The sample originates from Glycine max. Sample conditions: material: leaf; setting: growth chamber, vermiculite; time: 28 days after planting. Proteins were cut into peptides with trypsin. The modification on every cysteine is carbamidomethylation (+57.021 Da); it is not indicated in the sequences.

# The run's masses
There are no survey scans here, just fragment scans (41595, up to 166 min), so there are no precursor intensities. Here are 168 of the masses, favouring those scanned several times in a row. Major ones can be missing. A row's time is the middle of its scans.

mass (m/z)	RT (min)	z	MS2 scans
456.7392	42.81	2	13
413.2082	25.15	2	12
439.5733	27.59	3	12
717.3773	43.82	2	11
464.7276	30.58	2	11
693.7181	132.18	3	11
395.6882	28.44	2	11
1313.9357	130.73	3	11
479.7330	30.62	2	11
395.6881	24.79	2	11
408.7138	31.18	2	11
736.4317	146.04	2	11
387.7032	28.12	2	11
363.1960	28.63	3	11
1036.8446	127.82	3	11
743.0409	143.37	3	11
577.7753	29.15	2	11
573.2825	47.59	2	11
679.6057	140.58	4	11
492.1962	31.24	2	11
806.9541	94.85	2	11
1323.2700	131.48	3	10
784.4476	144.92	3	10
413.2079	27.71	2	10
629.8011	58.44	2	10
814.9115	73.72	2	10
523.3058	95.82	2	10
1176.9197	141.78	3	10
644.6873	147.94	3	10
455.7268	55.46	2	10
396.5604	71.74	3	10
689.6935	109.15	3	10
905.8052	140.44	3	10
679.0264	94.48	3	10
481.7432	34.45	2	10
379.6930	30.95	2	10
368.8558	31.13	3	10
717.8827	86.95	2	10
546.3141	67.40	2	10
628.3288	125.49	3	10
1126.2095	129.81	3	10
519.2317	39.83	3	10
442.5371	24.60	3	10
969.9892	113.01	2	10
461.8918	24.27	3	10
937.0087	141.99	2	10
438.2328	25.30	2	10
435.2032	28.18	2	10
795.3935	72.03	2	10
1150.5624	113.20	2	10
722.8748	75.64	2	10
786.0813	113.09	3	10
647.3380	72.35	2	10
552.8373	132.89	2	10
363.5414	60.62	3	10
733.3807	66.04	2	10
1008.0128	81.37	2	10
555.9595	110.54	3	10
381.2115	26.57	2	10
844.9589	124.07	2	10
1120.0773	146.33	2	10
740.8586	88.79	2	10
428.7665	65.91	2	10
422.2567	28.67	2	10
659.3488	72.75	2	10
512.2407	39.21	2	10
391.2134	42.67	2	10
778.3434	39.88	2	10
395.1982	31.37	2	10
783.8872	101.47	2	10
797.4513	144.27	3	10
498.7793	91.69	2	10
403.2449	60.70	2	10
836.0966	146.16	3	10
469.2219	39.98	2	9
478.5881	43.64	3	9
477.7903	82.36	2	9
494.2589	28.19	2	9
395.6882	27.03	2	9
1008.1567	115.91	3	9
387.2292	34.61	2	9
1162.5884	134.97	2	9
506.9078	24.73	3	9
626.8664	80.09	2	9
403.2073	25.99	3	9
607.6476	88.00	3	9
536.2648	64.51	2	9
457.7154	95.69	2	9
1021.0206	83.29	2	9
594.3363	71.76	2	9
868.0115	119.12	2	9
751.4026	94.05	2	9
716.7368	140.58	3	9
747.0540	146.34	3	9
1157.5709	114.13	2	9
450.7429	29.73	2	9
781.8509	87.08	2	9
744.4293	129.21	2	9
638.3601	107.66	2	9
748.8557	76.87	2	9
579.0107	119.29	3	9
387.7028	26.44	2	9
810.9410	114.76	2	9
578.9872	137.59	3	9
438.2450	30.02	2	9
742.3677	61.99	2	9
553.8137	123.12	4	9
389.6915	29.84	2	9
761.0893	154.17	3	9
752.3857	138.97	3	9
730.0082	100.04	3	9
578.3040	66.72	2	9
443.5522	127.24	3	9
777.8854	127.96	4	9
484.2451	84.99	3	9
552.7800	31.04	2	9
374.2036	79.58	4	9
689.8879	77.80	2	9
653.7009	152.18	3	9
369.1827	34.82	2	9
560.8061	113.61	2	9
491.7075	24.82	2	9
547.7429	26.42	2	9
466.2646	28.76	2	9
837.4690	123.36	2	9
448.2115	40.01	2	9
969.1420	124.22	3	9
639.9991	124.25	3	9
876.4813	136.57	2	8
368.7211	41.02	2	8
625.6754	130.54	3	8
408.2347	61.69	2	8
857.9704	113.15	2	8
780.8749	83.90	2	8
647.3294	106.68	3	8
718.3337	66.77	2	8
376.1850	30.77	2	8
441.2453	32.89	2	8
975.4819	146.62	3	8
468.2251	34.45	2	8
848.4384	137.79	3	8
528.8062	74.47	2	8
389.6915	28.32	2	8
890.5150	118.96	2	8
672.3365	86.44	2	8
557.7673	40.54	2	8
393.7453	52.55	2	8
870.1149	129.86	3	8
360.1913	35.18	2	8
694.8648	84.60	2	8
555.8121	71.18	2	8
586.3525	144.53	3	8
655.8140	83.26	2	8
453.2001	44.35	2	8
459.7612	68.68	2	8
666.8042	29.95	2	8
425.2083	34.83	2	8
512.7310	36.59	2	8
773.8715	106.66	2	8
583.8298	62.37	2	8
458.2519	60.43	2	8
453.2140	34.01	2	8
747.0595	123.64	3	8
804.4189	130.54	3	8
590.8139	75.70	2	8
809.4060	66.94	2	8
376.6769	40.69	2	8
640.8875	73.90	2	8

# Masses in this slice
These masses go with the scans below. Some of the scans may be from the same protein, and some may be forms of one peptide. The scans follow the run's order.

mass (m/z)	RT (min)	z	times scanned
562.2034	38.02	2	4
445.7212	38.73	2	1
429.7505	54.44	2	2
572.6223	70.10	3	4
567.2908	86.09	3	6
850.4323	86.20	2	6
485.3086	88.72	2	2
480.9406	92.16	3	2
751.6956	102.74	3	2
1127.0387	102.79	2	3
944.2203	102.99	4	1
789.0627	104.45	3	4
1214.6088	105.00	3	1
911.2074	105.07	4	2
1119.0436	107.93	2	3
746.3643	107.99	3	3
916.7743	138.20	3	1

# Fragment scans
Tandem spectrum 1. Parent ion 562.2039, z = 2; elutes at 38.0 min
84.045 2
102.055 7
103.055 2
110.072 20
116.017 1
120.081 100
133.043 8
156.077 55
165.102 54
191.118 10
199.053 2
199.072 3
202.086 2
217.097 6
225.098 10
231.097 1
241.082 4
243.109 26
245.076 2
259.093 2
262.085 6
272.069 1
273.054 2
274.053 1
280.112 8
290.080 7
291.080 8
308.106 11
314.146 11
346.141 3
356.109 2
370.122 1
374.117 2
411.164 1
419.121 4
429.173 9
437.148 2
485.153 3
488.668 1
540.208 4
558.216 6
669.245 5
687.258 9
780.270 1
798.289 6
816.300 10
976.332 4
Labelled peaks: [(156.077, "y1 +H"), (243.109, "y2 +S"), (314.146, "y3 +A"), (429.173, "y4 +D"), (558.216, "y5 +E"), (687.258, "y6 +E"), (816.300, "y7 +E"), (976.332, "y8 +C"), (488.668, "y8²⁺"), (308.106, "b2 +FC"), (437.148, "b3 +E"), (225.098, "y2-H2O"), (411.164, "y4-H2O"), (540.208, "y5-H2O"), (669.245, "y6-H2O"), (798.289, "y7-H2O"), (280.112, "a2"), (231.097, "internal EE-CO"), (241.082, "internal EE-H2O"), (245.076, "internal ED"), (259.093, "internal EE"), (262.085, "internal CE-CO"), (272.069, "internal CE-H2O"), (290.080, "internal CE"), (356.109, "internal EED-H2O"), (374.117, "internal EED"), (419.121, "internal CEE"), (84.045, "Imm-E-H2O"), (102.055, "Imm-E"), (110.072, "Imm-H"), (120.081, "Imm-F"), (133.043, "Imm-C(cam)")]
Best candidate: FCEEEDASH
Certainty: 0.99
Protein: Glycine cleavage system H protein (LOC100306654, C6T0B7)

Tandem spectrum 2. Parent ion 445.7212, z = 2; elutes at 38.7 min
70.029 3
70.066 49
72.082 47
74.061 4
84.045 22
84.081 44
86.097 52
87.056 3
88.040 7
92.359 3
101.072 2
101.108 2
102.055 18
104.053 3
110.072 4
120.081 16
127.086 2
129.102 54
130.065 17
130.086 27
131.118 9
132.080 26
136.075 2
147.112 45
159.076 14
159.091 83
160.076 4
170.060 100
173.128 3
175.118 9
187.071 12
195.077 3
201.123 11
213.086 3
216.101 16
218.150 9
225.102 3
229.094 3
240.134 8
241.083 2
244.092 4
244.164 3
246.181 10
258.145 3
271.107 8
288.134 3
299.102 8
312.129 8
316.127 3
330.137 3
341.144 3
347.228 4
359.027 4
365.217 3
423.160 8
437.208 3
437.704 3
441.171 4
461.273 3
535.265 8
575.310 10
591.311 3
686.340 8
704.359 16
Labelled peaks: [(147.112, "y1 +K"), (246.181, "y2 +V"), (347.228, "y3 +T"), (461.273, "y4 +N"), (575.310, "y5 +N"), (704.359, "y6 +E"), (316.127, "b2 +WE"), (129.102, "y1-H2O"), (130.086, "y1-NH3"), (686.340, "y6-H2O"), (288.134, "a2"), (437.208, "prec-NH3²⁺"), (312.129, "internal NNT-H2O"), (330.137, "internal NNT"), (72.082, "Imm-V"), (74.061, "Imm-T"), (84.045, "Imm-E-H2O"), (84.081, "Imm-K-NH3"), (87.056, "Imm-N"), (101.108, "Imm-K"), (102.055, "Imm-E"), (159.091, "Imm-W")]
Best candidate: WENNTVK
Certainty: 0.99
Protein: Thioredoxin-like protein Clot (LOC100785157, C6SWX2)

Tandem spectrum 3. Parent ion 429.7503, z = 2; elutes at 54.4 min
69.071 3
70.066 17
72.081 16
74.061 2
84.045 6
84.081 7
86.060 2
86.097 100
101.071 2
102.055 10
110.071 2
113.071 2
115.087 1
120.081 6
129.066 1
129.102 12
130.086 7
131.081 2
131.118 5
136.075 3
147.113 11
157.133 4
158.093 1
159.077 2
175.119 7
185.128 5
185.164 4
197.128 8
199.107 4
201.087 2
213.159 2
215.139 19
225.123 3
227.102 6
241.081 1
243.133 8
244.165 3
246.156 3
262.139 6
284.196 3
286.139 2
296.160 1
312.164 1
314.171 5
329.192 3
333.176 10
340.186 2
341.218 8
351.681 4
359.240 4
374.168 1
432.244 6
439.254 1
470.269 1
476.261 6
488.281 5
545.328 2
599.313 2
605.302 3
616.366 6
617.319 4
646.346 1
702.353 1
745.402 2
Labelled peaks: [(147.113, "y1 +K"), (262.139, "y2 +D"), (333.176, "y3 +A"), (432.244, "y4 +V"), (545.328, "y5 +L"), (616.366, "y6 +A"), (745.402, "y7 +E"), (243.133, "b2 +IE"), (314.171, "b3 +A"), (129.102, "y1-H2O"), (130.086, "y1-NH3"), (225.123, "b2-H2O"), (296.160, "b3-H2O"), (215.139, "a2"), (157.133, "internal AL-CO"), (185.128, "internal AL"), (185.164, "internal LV-CO"), (201.087, "internal EA"), (213.159, "internal LV"), (284.196, "internal ALV"), (286.139, "internal VAD"), (72.081, "Imm-V"), (84.045, "Imm-E-H2O"), (84.081, "Imm-K-NH3"), (86.097, "Imm-L/I"), (102.055, "Imm-E")]
Best candidate: IEALVADK
Certainty: 0.99
Protein: Thioredoxin-like protein Clot (LOC100785157, C6SWX2)
Likely also present: GTPEFPGR, 2+, precursor 430.72. Ions: b2 159.077, y1 175.119, y3 329.192, y4 476.261, y5 605.302, y6 702.353

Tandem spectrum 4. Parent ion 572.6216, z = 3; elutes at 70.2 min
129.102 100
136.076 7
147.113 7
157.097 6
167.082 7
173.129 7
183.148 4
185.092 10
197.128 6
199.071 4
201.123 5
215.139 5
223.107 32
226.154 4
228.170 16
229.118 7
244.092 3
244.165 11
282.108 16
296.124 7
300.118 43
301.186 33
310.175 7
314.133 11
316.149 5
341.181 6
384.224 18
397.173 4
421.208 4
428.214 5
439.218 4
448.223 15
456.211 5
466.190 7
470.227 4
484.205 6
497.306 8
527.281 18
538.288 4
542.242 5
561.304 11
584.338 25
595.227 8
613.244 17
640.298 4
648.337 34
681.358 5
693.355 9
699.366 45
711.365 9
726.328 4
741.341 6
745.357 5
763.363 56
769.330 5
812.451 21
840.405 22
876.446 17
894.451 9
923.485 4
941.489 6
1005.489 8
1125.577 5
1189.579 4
Labelled peaks: [(147.113, "y1 +K"), (244.165, "y2 +P"), (301.186, "y3 +G"), (448.223, "y4 +M[+15.9949]"), (561.304, "y5 +L"), (648.337, "y6 +S"), (763.363, "y7 +D"), (876.446, "y8 +L"), (1005.489, "y9 +E"), (1189.579, "y11 +PS"), (228.170, "b2 +VK"), (527.281, "b5 +PSD"), (711.365, "b7 +PS"), (840.405, "b8 +E"), (129.102, "y1-H2O"), (226.154, "y2-H2O"), (384.224, "y4-CH4SO"), (497.306, "y5-CH4SO"), (584.338, "y6-CH4SO"), (699.366, "y7-CH4SO"), (745.357, "y7-H2O"), (812.451, "y8-CH4SO"), (941.489, "y9-CH4SO"), (1125.577, "y11-CH4SO"), (693.355, "b7-H2O"), (282.108, "internal PSD-H2O"), (296.124, "internal PSE-H2O"), (300.118, "internal PSD"), (314.133, "internal PSE"), (316.149, "internal LDS"), (397.173, "internal PSDP"), (428.214, "internal KPSD"), (484.205, "internal PSDPS"), (542.242, "internal PSELD"), (613.244, "internal PSDPSE")]
Best candidate: VKPSDPSELDSLM[+15.9949]GPK
Certainty: 0.99
Protein: Glycine cleavage system H protein (LOC100306654, C6T0B7)

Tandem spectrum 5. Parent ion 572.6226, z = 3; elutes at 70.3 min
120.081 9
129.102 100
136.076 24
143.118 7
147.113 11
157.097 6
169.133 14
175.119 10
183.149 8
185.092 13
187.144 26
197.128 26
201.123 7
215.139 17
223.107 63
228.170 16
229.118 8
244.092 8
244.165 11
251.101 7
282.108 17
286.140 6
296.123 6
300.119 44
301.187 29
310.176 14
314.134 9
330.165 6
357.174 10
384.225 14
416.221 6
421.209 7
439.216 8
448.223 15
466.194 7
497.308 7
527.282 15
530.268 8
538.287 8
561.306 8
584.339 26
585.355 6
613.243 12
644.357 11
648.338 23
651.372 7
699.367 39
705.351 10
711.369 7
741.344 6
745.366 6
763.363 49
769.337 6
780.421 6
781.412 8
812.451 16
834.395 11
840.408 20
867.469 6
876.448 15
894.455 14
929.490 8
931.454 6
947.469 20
Same precursor as scan 4 and at about the same time. Shared peaks include that scan's y1, y2, y3, y4, y5, y6, y7 and y8.
Labelled peaks: [(147.113, "y1 +K"), (244.165, "y2 +P"), (301.187, "y3 +G"), (448.223, "y4 +M[+15.9949]"), (561.306, "y5 +L"), (648.338, "y6 +S"), (763.363, "y7 +D"), (876.448, "y8 +L"), (228.170, "b2 +VK"), (527.282, "b5 +PSD"), (711.369, "b7 +PS"), (840.408, "b8 +E"), (129.102, "y1-H2O"), (384.225, "y4-CH4SO"), (497.308, "y5-CH4SO"), (584.339, "y6-CH4SO"), (699.367, "y7-CH4SO"), (812.451, "y8-CH4SO"), (282.108, "internal PSD-H2O"), (296.123, "internal PSE-H2O"), (300.119, "internal PSD"), (314.134, "internal PSE"), (330.165, "internal SEL"), (613.243, "internal PSDPSE")]
Best candidate: VKPSDPSELDSLM[+15.9949]GPK
Certainty: 0.99
Protein: Glycine cleavage system H protein (LOC100306654, C6T0B7)

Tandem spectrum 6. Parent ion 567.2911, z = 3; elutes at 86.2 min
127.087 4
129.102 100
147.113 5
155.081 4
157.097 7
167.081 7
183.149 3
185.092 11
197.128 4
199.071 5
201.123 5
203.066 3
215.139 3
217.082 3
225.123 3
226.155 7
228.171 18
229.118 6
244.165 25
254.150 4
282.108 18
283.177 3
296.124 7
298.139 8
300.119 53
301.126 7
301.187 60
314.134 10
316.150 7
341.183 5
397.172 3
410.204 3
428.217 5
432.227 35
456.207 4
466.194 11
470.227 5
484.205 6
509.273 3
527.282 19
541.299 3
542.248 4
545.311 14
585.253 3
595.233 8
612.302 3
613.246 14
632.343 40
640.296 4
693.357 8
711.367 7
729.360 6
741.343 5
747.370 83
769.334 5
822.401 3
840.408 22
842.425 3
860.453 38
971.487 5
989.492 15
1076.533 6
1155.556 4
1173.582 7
Relative to scan 4, the neutral mass is about 15.99 Da lighter. Recurring here: that scan's b2, b5, b7, b8, y1, y2 and y3. Shifted by that mass: that scan's y4 to 432.227, y5 to 545.311, y6 to 632.343, y7 to 747.370, y8 to 860.453.
Labelled peaks: [(147.113, "y1 +K"), (244.165, "y2 +P"), (301.187, "y3 +G"), (432.227, "y4 +M"), (545.311, "y5 +L"), (632.343, "y6 +S"), (747.370, "y7 +D"), (860.453, "y8 +L"), (989.492, "y9 +E"), (1076.533, "y10 +S"), (1173.582, "y11 +P"), (228.171, "b2 +VK"), (527.282, "b5 +PSD"), (711.367, "b7 +PS"), (840.408, "b8 +E"), (1155.556, "b11 +LDS"), (129.102, "y1-H2O"), (226.155, "y2-H2O"), (283.177, "y3-H2O"), (729.360, "y7-H2O"), (971.487, "y9-H2O"), (509.273, "b5-H2O"), (693.357, "b7-H2O"), (822.401, "b8-H2O"), (127.087, "internal GP-CO"), (155.081, "internal GP"), (157.097, "internal PS-CO"), (167.081, "internal PS-H2O"), (185.092, "internal PS"), (199.071, "internal SE-H2O"), (201.123, "internal SL"), (203.066, "internal SD"), (217.082, "internal SE"), (229.118, "internal LD"), (282.108, "internal PSD-H2O"), (296.124, "internal PSE-H2O"), (298.139, "internal LDS-H2O"), (300.119, "internal PSD"), (314.134, "internal PSE"), (316.150, "internal LDS"), (397.172, "internal PSDP"), (428.217, "internal KPSD"), (484.205, "internal PSDPS"), (542.248, "internal PSELD"), (613.246, "internal PSDPSE")]
Best candidate: VKPSDPSELDSLMGPK
Certainty: 0.99
Protein: Glycine cleavage system H protein (LOC100306654, C6T0B7)

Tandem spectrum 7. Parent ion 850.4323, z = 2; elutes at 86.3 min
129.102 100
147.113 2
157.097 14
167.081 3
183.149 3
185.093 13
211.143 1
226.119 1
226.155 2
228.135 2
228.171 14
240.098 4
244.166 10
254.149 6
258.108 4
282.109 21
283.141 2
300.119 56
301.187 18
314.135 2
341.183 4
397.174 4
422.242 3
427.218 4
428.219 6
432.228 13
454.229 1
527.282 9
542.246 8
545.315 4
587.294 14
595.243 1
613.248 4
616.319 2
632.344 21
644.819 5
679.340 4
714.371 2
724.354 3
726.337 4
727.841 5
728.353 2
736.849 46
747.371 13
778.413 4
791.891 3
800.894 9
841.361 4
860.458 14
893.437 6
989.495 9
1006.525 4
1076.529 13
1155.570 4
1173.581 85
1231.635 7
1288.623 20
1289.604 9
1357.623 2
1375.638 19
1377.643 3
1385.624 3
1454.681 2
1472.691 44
The same neutral mass as scan 6, in a different charge state and at about the same time. Recurring here: scan 6's y4, y5, y6, y7, y8, y9, y10 and y11.
Labelled peaks: [(147.113, "y1 +K"), (244.166, "y2 +P"), (301.187, "y3 +G"), (432.228, "y4 +M"), (545.315, "y5 +L"), (632.344, "y6 +S"), (747.371, "y7 +D"), (860.458, "y8 +L"), (989.495, "y9 +E"), (1076.529, "y10 +S"), (1173.581, "y11 +P"), (587.294, "y11²⁺"), (1375.638, "y13 +SD"), (1472.691, "y14 +P"), (736.849, "y14²⁺"), (800.894, "y15²⁺ +K"), (228.171, "b2 +VK"), (527.282, "b5 +PSD"), (129.102, "y1-H2O"), (226.155, "y2-H2O"), (1357.623, "y13-H2O"), (1454.681, "y14-H2O"), (727.841, "y14-H2O²⁺"), (791.891, "y15-H2O²⁺"), (211.143, "b2-NH3"), (157.097, "internal PS-CO"), (167.081, "internal PS-H2O"), (185.093, "internal PS"), (282.109, "internal PSD-H2O"), (300.119, "internal PSD"), (314.135, "internal PSE"), (397.174, "internal PSDP"), (427.218, "internal PSEL"), (542.246, "internal PSELD"), (613.248, "internal PSDPSE")]
Best candidate: VKPSDPSELDSLMGPK
Certainty: 0.99
Protein: Glycine cleavage system H protein (LOC100306654, C6T0B7)

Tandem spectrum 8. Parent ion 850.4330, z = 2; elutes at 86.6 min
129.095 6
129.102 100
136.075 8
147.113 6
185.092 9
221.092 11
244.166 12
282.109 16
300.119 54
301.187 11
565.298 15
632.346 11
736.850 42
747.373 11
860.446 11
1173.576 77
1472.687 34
The same neutral mass as scan 6, at another charge and at about the same time. The peaks in common include scan 6's y1, y2, y3, y6, y7, y8 and y11.
Labelled peaks: [(147.113, "y1 +K"), (244.166, "y2 +P"), (301.187, "y3 +G"), (632.346, "y6 +SLM"), (747.373, "y7 +D"), (860.446, "y8 +L"), (1173.576, "y11 +PSE"), (1472.687, "y14 +PSD"), (736.850, "y14²⁺"), (129.102, "y1-H2O"), (185.092, "internal PS"), (282.109, "internal PSD-H2O"), (300.119, "internal PSD")]
Best candidate: VKPSDPSELDSLMGPK
Certainty: 0.99
Protein: Glycine cleavage system H protein (LOC100306654, C6T0B7)

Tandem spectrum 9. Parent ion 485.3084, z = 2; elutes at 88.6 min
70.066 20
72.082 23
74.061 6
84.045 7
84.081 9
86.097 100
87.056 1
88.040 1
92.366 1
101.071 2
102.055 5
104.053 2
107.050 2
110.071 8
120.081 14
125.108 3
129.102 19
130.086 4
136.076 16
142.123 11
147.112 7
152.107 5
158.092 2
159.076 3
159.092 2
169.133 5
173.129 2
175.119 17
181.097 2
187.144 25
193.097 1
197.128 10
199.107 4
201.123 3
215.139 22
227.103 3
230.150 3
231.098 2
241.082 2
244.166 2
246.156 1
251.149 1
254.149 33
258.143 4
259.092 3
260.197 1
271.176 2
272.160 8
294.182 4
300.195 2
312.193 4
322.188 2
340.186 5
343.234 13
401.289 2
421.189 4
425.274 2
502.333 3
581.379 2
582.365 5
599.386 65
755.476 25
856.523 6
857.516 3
Labelled peaks: [(175.119, "y1 +R"), (401.289, "y3 +LI"), (502.333, "y4 +T"), (599.386, "y5 +P"), (300.195, "y5²⁺"), (755.476, "y7 +GV"), (856.523, "y8 +T"), (215.139, "b2 +LT"), (272.160, "b3 +G"), (158.092, "y1-NH3"), (271.176, "y2-NH3"), (581.379, "y5-H2O"), (582.365, "y5-NH3"), (197.128, "b2-H2O"), (254.149, "b3-H2O"), (187.144, "a2"), (244.166, "a3"), (159.076, "internal TG"), (181.097, "internal PT-H2O"), (199.107, "internal PT"), (258.143, "internal TGV"), (294.182, "internal PTL-H2O"), (312.193, "internal PTL"), (425.274, "internal PTLI"), (70.066, "Imm-P"), (72.082, "Imm-V"), (74.061, "Imm-T"), (86.097, "Imm-L/I")]
Best candidate: LTGVPTLIR
Certainty: 0.99
Protein: Thioredoxin-like protein Clot (LOC100785157, C6SWX2)

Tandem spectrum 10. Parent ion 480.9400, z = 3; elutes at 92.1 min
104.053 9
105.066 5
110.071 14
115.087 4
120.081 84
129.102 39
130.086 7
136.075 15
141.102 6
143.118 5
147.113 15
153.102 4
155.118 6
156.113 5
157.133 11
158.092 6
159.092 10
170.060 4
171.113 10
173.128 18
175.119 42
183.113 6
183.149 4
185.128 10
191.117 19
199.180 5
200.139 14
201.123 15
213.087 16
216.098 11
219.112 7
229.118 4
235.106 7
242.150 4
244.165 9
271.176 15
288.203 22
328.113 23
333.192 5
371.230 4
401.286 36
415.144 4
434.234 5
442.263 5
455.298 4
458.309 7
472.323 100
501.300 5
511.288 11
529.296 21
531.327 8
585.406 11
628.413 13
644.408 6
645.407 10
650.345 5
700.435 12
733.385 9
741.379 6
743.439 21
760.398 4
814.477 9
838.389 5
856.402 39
Labelled peaks: [(175.119, "y1 +R"), (288.203, "y2 +L"), (401.286, "y3 +L"), (472.323, "y4 +A"), (585.406, "y5 +I"), (700.435, "y6 +D"), (371.230, "b3 +KLE"), (442.263, "b4 +A"), (529.296, "b5 +S"), (741.379, "b7 +PD"), (856.402, "b8 +D"), (158.092, "y1-NH3"), (271.176, "y2-NH3"), (455.298, "y4-NH3"), (511.288, "b5-H2O"), (838.389, "b8-H2O"), (501.300, "a5"), (328.113, "internal PDD"), (415.144, "internal SPDD")]
Best candidate: KLEASPDDIALLR
Certainty: 0.99
Protein: Thioredoxin-like protein Clot (LOC100785157, C6SWX2)

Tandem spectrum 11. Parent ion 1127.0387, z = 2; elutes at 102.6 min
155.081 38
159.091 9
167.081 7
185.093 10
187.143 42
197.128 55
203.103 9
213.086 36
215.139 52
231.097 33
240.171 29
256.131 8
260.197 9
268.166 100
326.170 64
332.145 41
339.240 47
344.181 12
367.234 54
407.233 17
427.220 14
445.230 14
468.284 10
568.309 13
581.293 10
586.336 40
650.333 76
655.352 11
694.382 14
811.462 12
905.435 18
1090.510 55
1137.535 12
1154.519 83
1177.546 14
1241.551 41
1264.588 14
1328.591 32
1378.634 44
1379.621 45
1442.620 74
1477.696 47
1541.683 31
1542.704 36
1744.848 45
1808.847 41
Labelled peaks: [(260.197, "y2 +IK"), (407.233, "y3 +M[+15.9949]"), (650.333, "y5 +GW"), (1154.519, "y9"), (1241.551, "y10 +S"), (1328.591, "y11 +S"), (1442.620, "y12 +N"), (1541.683, "y13 +V"), (1808.847, "y16 +PGL"), (215.139, "b2 +LT"), (344.181, "b3 +E"), (445.230, "b4 +T"), (811.462, "b8"), (586.336, "y5-CH4SO"), (1177.546, "y10-CH4SO"), (1264.588, "y11-CH4SO"), (1378.634, "y12-CH4SO"), (1477.696, "y13-CH4SO"), (1744.848, "y16-CH4SO"), (197.128, "b2-H2O"), (326.170, "b3-H2O"), (427.220, "b4-H2O"), (581.293, "b6-H2O"), (694.382, "b7-H2O"), (187.143, "a2"), (155.081, "internal PG"), (167.081, "internal SP-H2O"), (185.093, "internal SP"), (203.103, "internal TE-CO"), (213.086, "internal TE-H2O"), (231.097, "internal TE"), (256.131, "internal TPG"), (268.166, "internal PGL"), (332.145, "internal TET"), (367.234, "internal PGLV"), (568.309, "internal PGLVNS"), (159.091, "Imm-W")]
Best candidate: LTETPGLVNSSPYEDGWM[+15.9949]IK
Certainty: 0.99
Protein: Glycine cleavage system H protein (LOC100306654, C6T0B7)

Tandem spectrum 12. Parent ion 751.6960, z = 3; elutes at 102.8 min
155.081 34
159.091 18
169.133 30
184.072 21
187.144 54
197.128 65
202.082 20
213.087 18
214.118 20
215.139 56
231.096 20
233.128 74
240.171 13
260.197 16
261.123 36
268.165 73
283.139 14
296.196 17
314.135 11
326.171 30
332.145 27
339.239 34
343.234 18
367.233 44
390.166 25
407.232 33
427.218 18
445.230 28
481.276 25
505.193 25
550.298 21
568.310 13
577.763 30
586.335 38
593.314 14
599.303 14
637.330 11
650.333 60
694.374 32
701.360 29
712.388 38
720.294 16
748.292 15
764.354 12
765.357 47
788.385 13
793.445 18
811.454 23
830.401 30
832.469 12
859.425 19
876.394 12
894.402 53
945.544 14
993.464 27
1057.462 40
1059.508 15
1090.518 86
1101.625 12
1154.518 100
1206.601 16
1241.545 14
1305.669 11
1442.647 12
The same neutral mass as scan 11, in a different charge state and at about the same time. Shared peaks include that scan's b2, b4, b8, y2, y3, y5, y9 and y10.
Labelled peaks: [(260.197, "y2 +IK"), (407.232, "y3 +M[+15.9949]"), (593.314, "y4 +W"), (650.333, "y5 +G"), (765.357, "y6 +D"), (894.402, "y7 +E"), (1057.462, "y8 +Y"), (1154.518, "y9 +P"), (577.763, "y9²⁺"), (1241.545, "y10 +S"), (215.139, "b2 +LT"), (445.230, "b4 +ET"), (599.303, "b6 +PG"), (712.388, "b7 +L"), (811.454, "b8 +V"), (343.234, "y3-CH4SO"), (586.335, "y5-CH4SO"), (701.360, "y6-CH4SO"), (830.401, "y7-CH4SO"), (876.394, "y7-H2O"), (993.464, "y8-CH4SO"), (1090.518, "y9-CH4SO"), (197.128, "b2-H2O"), (326.171, "b3-H2O"), (427.218, "b4-H2O"), (694.374, "b7-H2O"), (793.445, "b8-H2O"), (187.144, "a2"), (155.081, "internal PG"), (184.072, "internal NS-H2O"), (202.082, "internal NS"), (213.087, "internal TE-H2O"), (214.118, "internal VN"), (231.096, "internal TE"), (233.128, "internal PY-CO"), (261.123, "internal PY"), (268.165, "internal PGL"), (314.135, "internal TET-H2O"), (332.145, "internal TET"), (367.233, "internal PGLV"), (390.166, "internal PYE"), (481.276, "internal PGLVN"), (505.193, "internal PYED"), (568.310, "internal PGLVNS"), (748.292, "internal PYEDGW"), (159.091, "Imm-W")]
Best candidate: LTETPGLVNSSPYEDGWM[+15.9949]IK
Certainty: 0.99
Protein: Glycine cleavage system H protein (LOC100306654, C6T0B7)

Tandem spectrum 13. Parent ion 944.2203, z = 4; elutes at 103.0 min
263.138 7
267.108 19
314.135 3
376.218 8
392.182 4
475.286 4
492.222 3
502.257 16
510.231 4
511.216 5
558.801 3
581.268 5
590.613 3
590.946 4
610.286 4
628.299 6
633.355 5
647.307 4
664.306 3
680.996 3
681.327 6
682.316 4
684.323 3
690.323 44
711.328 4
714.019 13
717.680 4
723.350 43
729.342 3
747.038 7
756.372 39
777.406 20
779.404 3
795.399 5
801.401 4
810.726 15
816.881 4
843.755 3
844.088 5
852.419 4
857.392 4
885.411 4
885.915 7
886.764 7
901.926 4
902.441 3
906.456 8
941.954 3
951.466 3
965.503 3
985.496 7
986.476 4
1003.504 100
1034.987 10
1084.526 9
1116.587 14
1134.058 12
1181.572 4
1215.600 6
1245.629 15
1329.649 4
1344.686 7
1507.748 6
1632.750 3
Labelled peaks: [(376.218, "y3 +TQK"), (475.286, "y4 +V"), (633.355, "y6 +GT"), (777.406, "y8 +SG"), (906.456, "y9 +E"), (1003.504, "y10 +P"), (502.257, "y10²⁺"), (1116.587, "y11 +L"), (558.801, "y11²⁺"), (1245.629, "y12 +E"), (1344.686, "y13 +V"), (1507.748, "y14 +Y"), (267.108, "b2 +HE"), (510.231, "b5 +GSV"), (581.268, "b6 +A"), (682.316, "b7 +T"), (795.399, "b8 +I"), (852.419, "b9 +G"), (965.503, "b10 +I"), (1181.572, "b12 +TD"), (1632.750, "b16"), (816.881, "b16²⁺"), (885.411, "b17²⁺ +H"), (590.613, "b17³⁺"), (941.954, "b18²⁺ +L"), (628.299, "b18³⁺"), (647.307, "b19³⁺ +G"), (1034.987, "b20²⁺ +E"), (690.323, "b20³⁺"), (1084.526, "b21²⁺ +V"), (723.350, "b21³⁺"), (1134.058, "b22²⁺ +V"), (756.372, "b22³⁺"), (1215.600, "b23²⁺ +Y"), (810.726, "b23³⁺"), (843.755, "b24³⁺ +V"), (1329.649, "b25²⁺ +E"), (886.764, "b25³⁺"), (985.496, "y10-H2O"), (986.476, "y10-NH3"), (492.222, "b5-H2O"), (664.306, "b7-H2O"), (263.138, "internal VY"), (314.135, "internal PES"), (392.182, "internal YVE"), (590.946, "b17³⁺ 13C"), (844.088, "b24³⁺ 13C"), (885.915, "b17²⁺ 13C")]
Best candidate: HEGSVATIGITDHAQDHLGEVVYVELPESGGTVTQK
Certainty: 0.99
Protein: Glycine cleavage system H protein (LOC100306654, C6T0B7)

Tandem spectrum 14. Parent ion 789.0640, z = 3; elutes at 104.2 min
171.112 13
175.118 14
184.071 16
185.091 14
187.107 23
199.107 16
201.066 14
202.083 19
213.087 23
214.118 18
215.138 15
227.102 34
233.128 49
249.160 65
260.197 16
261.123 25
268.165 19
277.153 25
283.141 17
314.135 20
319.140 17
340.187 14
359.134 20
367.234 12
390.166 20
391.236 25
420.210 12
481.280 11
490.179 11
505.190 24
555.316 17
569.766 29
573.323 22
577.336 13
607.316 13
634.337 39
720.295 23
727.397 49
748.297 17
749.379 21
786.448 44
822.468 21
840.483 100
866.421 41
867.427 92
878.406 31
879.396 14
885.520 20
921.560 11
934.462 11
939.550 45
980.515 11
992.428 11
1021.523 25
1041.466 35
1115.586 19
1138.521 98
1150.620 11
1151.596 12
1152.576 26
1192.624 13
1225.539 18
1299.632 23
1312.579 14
Labelled peaks: [(260.197, "y2 +IK"), (391.236, "y3 +M"), (634.337, "y5 +GW"), (878.406, "y7 +ED"), (1041.466, "y8 +Y"), (1138.521, "y9 +P"), (569.766, "y9²⁺"), (1225.539, "y10 +S"), (1312.579, "y11 +S"), (573.323, "b5"), (727.397, "b7 +PG"), (840.483, "b8 +L"), (939.550, "b9 +V"), (866.421, "b16²⁺"), (555.316, "b5-H2O"), (822.468, "b8-H2O"), (268.165, "internal PGL"), (359.134, "internal DGW"), (367.234, "internal PGLV"), (390.166, "internal PYE"), (505.190, "internal PYED"), (748.297, "internal PYEDGW")]
Best candidate: KLTETPGLVNSSPYEDGWMIK
Certainty: 0.99
Protein: Glycine cleavage system H protein (LOC100306654, C6T0B7)

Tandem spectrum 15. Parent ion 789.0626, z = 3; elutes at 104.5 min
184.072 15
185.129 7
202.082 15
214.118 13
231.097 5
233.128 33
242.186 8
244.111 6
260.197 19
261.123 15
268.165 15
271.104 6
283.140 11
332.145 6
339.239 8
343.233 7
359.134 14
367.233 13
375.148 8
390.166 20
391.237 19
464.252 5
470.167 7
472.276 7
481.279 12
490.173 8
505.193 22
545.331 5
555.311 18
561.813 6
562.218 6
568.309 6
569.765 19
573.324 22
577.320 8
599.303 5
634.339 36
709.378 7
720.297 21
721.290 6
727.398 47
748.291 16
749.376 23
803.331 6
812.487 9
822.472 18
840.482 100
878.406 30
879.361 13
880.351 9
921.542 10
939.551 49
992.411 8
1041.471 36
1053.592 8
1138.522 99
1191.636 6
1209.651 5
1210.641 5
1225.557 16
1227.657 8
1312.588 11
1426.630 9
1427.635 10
Same precursor as scan 14 and at about the same time. The peaks in common include that scan's y3, y5, y7, y8, y9, y9²⁺, y10 and y11.
Labelled peaks: [(260.197, "y2 +IK"), (391.237, "y3 +M"), (577.320, "y4 +W"), (634.339, "y5 +G"), (878.406, "y7 +ED"), (1041.471, "y8 +Y"), (1138.522, "y9 +P"), (569.765, "y9²⁺"), (1225.557, "y10 +S"), (1312.588, "y11 +S"), (1426.630, "y12 +N"), (242.186, "b2 +KL"), (343.233, "b3 +T"), (472.276, "b4 +E"), (573.324, "b5 +T"), (727.398, "b7 +PG"), (840.482, "b8 +L"), (939.551, "b9 +V"), (1053.592, "b10 +N"), (1227.657, "b12 +SS"), (555.311, "b5-H2O"), (822.472, "b8-H2O"), (921.542, "b9-H2O"), (561.813, "b11-H2O²⁺"), (1209.651, "b12-H2O"), (1210.641, "b12-NH3"), (545.331, "a5"), (812.487, "a8"), (184.072, "internal NS-H2O"), (202.082, "internal NS"), (214.118, "internal VN"), (231.097, "internal TE"), (233.128, "internal PY-CO"), (261.123, "internal PY"), (268.165, "internal PGL"), (332.145, "internal TET"), (359.134, "internal DGW"), (367.233, "internal PGLV"), (375.148, "internal GWM"), (390.166, "internal PYE"), (481.279, "internal PGLVN"), (490.173, "internal DGWM"), (505.193, "internal PYED"), (562.218, "internal PYEDG"), (568.309, "internal PGLVNS"), (748.291, "internal PYEDGW"), (1427.635, "y12 13C")]
Best candidate: KLTETPGLVNSSPYEDGWMIK
Certainty: 0.99
Protein: Glycine cleavage system H protein (LOC100306654, C6T0B7)

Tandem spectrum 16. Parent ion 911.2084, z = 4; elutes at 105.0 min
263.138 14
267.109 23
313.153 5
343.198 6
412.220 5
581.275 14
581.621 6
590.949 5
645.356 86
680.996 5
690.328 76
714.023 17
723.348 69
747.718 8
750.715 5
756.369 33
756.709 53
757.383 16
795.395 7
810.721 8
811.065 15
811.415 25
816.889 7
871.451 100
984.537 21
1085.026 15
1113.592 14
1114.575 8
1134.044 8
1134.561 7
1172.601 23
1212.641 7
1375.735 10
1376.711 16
Labelled peaks: [(645.356, "y7"), (871.451, "y9 +PE"), (984.537, "y10 +L"), (1113.592, "y11 +E"), (1212.641, "y12 +V"), (1375.735, "y13 +Y"), (267.109, "b2 +HE"), (581.275, "b6"), (795.395, "b8 +TI"), (816.889, "b16²⁺"), (690.328, "b20³⁺"), (723.348, "b21³⁺ +V"), (1134.044, "b22²⁺ +V"), (756.369, "b22³⁺"), (810.721, "b23³⁺ +Y"), (757.383, "y8-NH3"), (263.138, "internal VY"), (313.153, "internal PGGT"), (343.198, "internal ATIG"), (412.220, "internal PGGTV"), (756.709, "b22³⁺ 13C")]
Best candidate: HEGSVATIGITDHAQDHLGEVVYVELPEPGGTVSK
Certainty: 0.90
Protein: a variant or close relative of Glycine cleavage system H protein (LOC100306654, C6T0B7)

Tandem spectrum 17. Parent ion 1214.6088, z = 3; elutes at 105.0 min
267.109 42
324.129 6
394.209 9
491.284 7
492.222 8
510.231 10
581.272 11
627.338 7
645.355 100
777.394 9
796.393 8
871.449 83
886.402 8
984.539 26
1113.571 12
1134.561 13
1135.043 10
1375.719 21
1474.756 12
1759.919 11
The same neutral mass as scan 16, at another charge and at about the same time. The peaks in common include scan 16's b2, b6, y7, y9, y10, y11 and y13.
Labelled peaks: [(491.284, "y5"), (645.355, "y7 +PG"), (871.449, "y9 +PE"), (984.539, "y10 +L"), (1113.571, "y11 +E"), (1375.719, "y13 +YV"), (1474.756, "y14 +V"), (1759.919, "y17 +GEV"), (267.109, "b2 +HE"), (324.129, "b3 +G"), (510.231, "b5 +SV"), (581.272, "b6 +A"), (627.338, "y7-H2O"), (492.222, "b5-H2O"), (777.394, "b8-H2O")]
Best candidate: HEGSVATIGITDHAQDHLGEVVYVELPEPGGTVSK
Certainty: 0.90
Protein: a variant or close relative of Glycine cleavage system H protein (LOC100306654, C6T0B7)

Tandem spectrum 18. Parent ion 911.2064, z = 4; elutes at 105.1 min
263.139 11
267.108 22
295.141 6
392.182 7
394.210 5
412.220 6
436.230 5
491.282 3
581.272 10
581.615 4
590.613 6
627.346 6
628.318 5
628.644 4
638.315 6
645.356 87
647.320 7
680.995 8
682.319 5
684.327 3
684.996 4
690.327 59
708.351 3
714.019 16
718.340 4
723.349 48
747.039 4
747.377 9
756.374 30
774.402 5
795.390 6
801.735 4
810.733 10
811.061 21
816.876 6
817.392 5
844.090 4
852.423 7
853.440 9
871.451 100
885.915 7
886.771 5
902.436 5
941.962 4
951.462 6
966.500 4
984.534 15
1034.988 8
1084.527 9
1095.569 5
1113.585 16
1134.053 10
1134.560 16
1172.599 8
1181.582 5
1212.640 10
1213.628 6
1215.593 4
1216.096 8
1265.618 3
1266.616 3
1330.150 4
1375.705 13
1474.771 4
The same precursor as scan 16 and at about the same time. The peaks in common include that scan's b22³⁺, b23³⁺, y7, y9, y10, y11, y12 and y13.
Labelled peaks: [(491.282, "y5"), (645.356, "y7 +PG"), (774.402, "y8 +E"), (871.451, "y9 +P"), (436.230, "y9²⁺"), (984.534, "y10 +L"), (1113.585, "y11 +E"), (1212.640, "y12 +V"), (1375.705, "y13 +Y"), (1474.771, "y14 +V"), (267.108, "b2 +HE"), (581.272, "b6"), (682.319, "b7 +T"), (795.390, "b8 +I"), (852.423, "b9 +G"), (1181.582, "b12 +ITD"), (816.876, "b16²⁺"), (590.613, "b17³⁺ +H"), (941.962, "b18²⁺ +L"), (628.318, "b18³⁺"), (647.320, "b19³⁺ +G"), (1034.988, "b20²⁺ +E"), (690.327, "b20³⁺"), (1084.527, "b21²⁺ +V"), (723.349, "b21³⁺"), (1134.053, "b22²⁺ +V"), (756.374, "b22³⁺"), (1215.593, "b23²⁺ +Y"), (810.733, "b23³⁺"), (886.771, "b25³⁺ +VE"), (627.346, "y7-H2O"), (853.440, "y9-H2O"), (1095.569, "y11-H2O"), (1330.150, "y25-H2O²⁺"), (263.139, "internal VY"), (392.182, "internal YVE"), (412.220, "internal PGGTV"), (811.061, "b23³⁺ 13C"), (1134.560, "b22²⁺ 13C"), (1216.096, "b23²⁺ 13C")]
Best candidate: HEGSVATIGITDHAQDHLGEVVYVELPEPGGTVSK
Certainty: 0.99
Protein: a variant or close relative of Glycine cleavage system H protein (LOC100306654, C6T0B7)

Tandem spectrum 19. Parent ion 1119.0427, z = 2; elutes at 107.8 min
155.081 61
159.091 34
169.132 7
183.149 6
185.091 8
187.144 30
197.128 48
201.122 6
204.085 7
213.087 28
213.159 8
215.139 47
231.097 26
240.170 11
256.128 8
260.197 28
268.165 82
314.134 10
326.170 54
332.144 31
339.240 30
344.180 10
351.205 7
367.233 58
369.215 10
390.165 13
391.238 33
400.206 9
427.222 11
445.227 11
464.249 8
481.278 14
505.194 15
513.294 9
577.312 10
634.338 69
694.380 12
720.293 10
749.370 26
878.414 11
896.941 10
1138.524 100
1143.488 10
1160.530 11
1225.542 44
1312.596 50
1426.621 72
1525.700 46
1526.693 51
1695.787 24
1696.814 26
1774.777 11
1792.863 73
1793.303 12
Compared with scan 11, this peptide measures about 15.99 Da lighter. Recurring here: scan 11's b2, b3, b4 and y2. Moved by the same mass: scan 11's y3 to 391.238, y5 to 634.338, y9 to 1138.524, y10 to 1225.542, y11 to 1312.596.
Labelled peaks: [(260.197, "y2 +IK"), (391.238, "y3 +M"), (577.312, "y4 +W"), (634.338, "y5 +G"), (749.370, "y6 +D"), (878.414, "y7 +E"), (1138.524, "y9 +PY"), (1225.542, "y10 +S"), (1312.596, "y11 +S"), (1426.621, "y12 +N"), (1525.700, "y13 +V"), (1695.787, "y15 +GL"), (1792.863, "y16 +P"), (896.941, "y16²⁺"), (215.139, "b2 +LT"), (344.180, "b3 +E"), (445.227, "b4 +T"), (197.128, "b2-H2O"), (326.170, "b3-H2O"), (427.222, "b4-H2O"), (694.380, "b7-H2O"), (187.144, "a2"), (155.081, "internal PG"), (185.091, "internal SP"), (213.087, "internal TE-H2O"), (213.159, "internal LV"), (231.097, "internal TE"), (256.128, "internal TPG"), (268.165, "internal PGL"), (314.134, "internal TET-H2O"), (332.144, "internal TET"), (367.233, "internal PGLV"), (369.215, "internal TPGL"), (390.165, "internal PYE"), (481.278, "internal PGLVN"), (505.194, "internal PYED"), (159.091, "Imm-W"), (1526.693, "y13 13C")]
Best candidate: LTETPGLVNSSPYEDGWMIK
Certainty: 0.99
Protein: Glycine cleavage system H protein (LOC100306654, C6T0B7)

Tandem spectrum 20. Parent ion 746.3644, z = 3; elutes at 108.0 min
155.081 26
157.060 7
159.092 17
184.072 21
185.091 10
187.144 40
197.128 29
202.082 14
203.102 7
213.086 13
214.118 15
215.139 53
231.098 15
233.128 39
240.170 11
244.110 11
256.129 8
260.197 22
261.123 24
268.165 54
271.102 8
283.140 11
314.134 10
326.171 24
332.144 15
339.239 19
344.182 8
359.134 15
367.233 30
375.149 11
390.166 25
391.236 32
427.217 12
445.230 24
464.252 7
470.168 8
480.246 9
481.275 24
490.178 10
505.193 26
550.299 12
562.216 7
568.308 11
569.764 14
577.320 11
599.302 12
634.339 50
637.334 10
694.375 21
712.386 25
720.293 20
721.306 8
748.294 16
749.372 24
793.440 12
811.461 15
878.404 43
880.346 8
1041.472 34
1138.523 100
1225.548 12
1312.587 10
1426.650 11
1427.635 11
Same neutral mass as scan 19, at another charge and at about the same time. Shared peaks include that scan's y3, y4, y5, y6, y7, y9, y10 and y11.
Labelled peaks: [(260.197, "y2 +IK"), (391.236, "y3 +M"), (577.320, "y4 +W"), (634.339, "y5 +G"), (749.372, "y6 +D"), (878.404, "y7 +E"), (1041.472, "y8 +Y"), (1138.523, "y9 +P"), (569.764, "y9²⁺"), (1225.548, "y10 +S"), (1312.587, "y11 +S"), (215.139, "b2 +LT"), (344.182, "b3 +E"), (445.230, "b4 +T"), (599.302, "b6 +PG"), (712.386, "b7 +L"), (811.461, "b8 +V"), (197.128, "b2-H2O"), (326.171, "b3-H2O"), (427.217, "b4-H2O"), (694.375, "b7-H2O"), (793.440, "b8-H2O"), (187.144, "a2"), (155.081, "internal PG"), (184.072, "internal NS-H2O"), (185.091, "internal SP"), (202.082, "internal NS"), (203.102, "internal TE-CO"), (213.086, "internal TE-H2O"), (214.118, "internal VN"), (231.098, "internal TE"), (233.128, "internal PY-CO"), (244.110, "internal GW"), (256.129, "internal TPG"), (261.123, "internal PY"), (268.165, "internal PGL"), (314.134, "internal TET-H2O"), (332.144, "internal TET"), (359.134, "internal DGW"), (367.233, "internal PGLV"), (375.149, "internal GWM"), (390.166, "internal PYE"), (481.275, "internal PGLVN"), (490.178, "internal DGWM"), (505.193, "internal PYED"), (562.216, "internal PYEDG"), (568.308, "internal PGLVNS"), (748.294, "internal PYEDGW"), (159.092, "Imm-W")]
Best candidate: LTETPGLVNSSPYEDGWMIK
Certainty: 0.99
Protein: Glycine cleavage system H protein (LOC100306654, C6T0B7)

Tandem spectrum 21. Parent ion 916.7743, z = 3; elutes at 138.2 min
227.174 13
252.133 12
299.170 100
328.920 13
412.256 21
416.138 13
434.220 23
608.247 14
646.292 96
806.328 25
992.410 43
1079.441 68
Labelled peaks: [(434.220, "y3 +CVR"), (646.292, "y5 +PD"), (806.328, "y6 +C"), (992.410, "y7 +W"), (1079.441, "y8 +S"), (299.170, "b3 +ANL"), (412.256, "b4 +I"), (227.174, "internal LI")]
Best candidate: ANLILFLADNDPATSLSWCPDCVR
Certainty: 0.90
Protein: Thioredoxin-like protein Clot (LOC100785157, C6SWX2)

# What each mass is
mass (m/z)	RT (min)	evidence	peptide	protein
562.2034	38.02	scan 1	FCEEEDASH	Glycine cleavage system H protein (C6T0B7)
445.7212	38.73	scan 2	WENNTVK	Thioredoxin-like protein Clot (C6SWX2)
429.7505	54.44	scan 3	IEALVADK	Thioredoxin-like protein Clot (C6SWX2)
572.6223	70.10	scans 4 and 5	VKPSDPSELDSLM[+15.9949]GPK	Glycine cleavage system H protein (C6T0B7)
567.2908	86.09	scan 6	VKPSDPSELDSLMGPK	Glycine cleavage system H protein (C6T0B7)
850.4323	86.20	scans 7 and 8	VKPSDPSELDSLMGPK	Glycine cleavage system H protein (C6T0B7)
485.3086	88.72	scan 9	LTGVPTLIR	Thioredoxin-like protein Clot (C6SWX2)
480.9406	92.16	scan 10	KLEASPDDIALLR	Thioredoxin-like protein Clot (C6SWX2)
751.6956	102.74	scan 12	LTETPGLVNSSPYEDGWM[+15.9949]IK	Glycine cleavage system H protein (C6T0B7)
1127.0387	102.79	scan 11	LTETPGLVNSSPYEDGWM[+15.9949]IK	Glycine cleavage system H protein (C6T0B7)
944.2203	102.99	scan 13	HEGSVATIGITDHAQDHLGEVVYVELPESGGTVTQK	Glycine cleavage system H protein (C6T0B7)
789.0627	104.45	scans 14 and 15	KLTETPGLVNSSPYEDGWMIK	Glycine cleavage system H protein (C6T0B7)
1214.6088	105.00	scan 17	HEGSVATIGITDHAQDHLGEVVYVELPEPGGTVSK	a variant or close relative of Glycine cleavage system H protein (C6T0B7)
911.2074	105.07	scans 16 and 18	HEGSVATIGITDHAQDHLGEVVYVELPEPGGTVSK	a variant or close relative of Glycine cleavage system H protein (C6T0B7)
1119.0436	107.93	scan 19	LTETPGLVNSSPYEDGWMIK	Glycine cleavage system H protein (C6T0B7)
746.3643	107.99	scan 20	LTETPGLVNSSPYEDGWMIK	Glycine cleavage system H protein (C6T0B7)
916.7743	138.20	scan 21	ANLILFLADNDPATSLSWCPDCVR	Thioredoxin-like protein Clot (C6SWX2)

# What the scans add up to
- Scans 1, 4, 5, 6, 7, 8, 11, 12, 13, 14, 15, 16, 17, 18, 19 and 20: 6 peptides of Glycine cleavage system H protein (LOC100306654, C6T0B7) or of its close relatives.
- Scans 2, 3, 9, 10 and 21: 5 peptides of Thioredoxin-like protein Clot (LOC100785157, C6SWX2). These scans cover residues 29-52, 60-72, 96-111 and 125-132 of its 132 residues.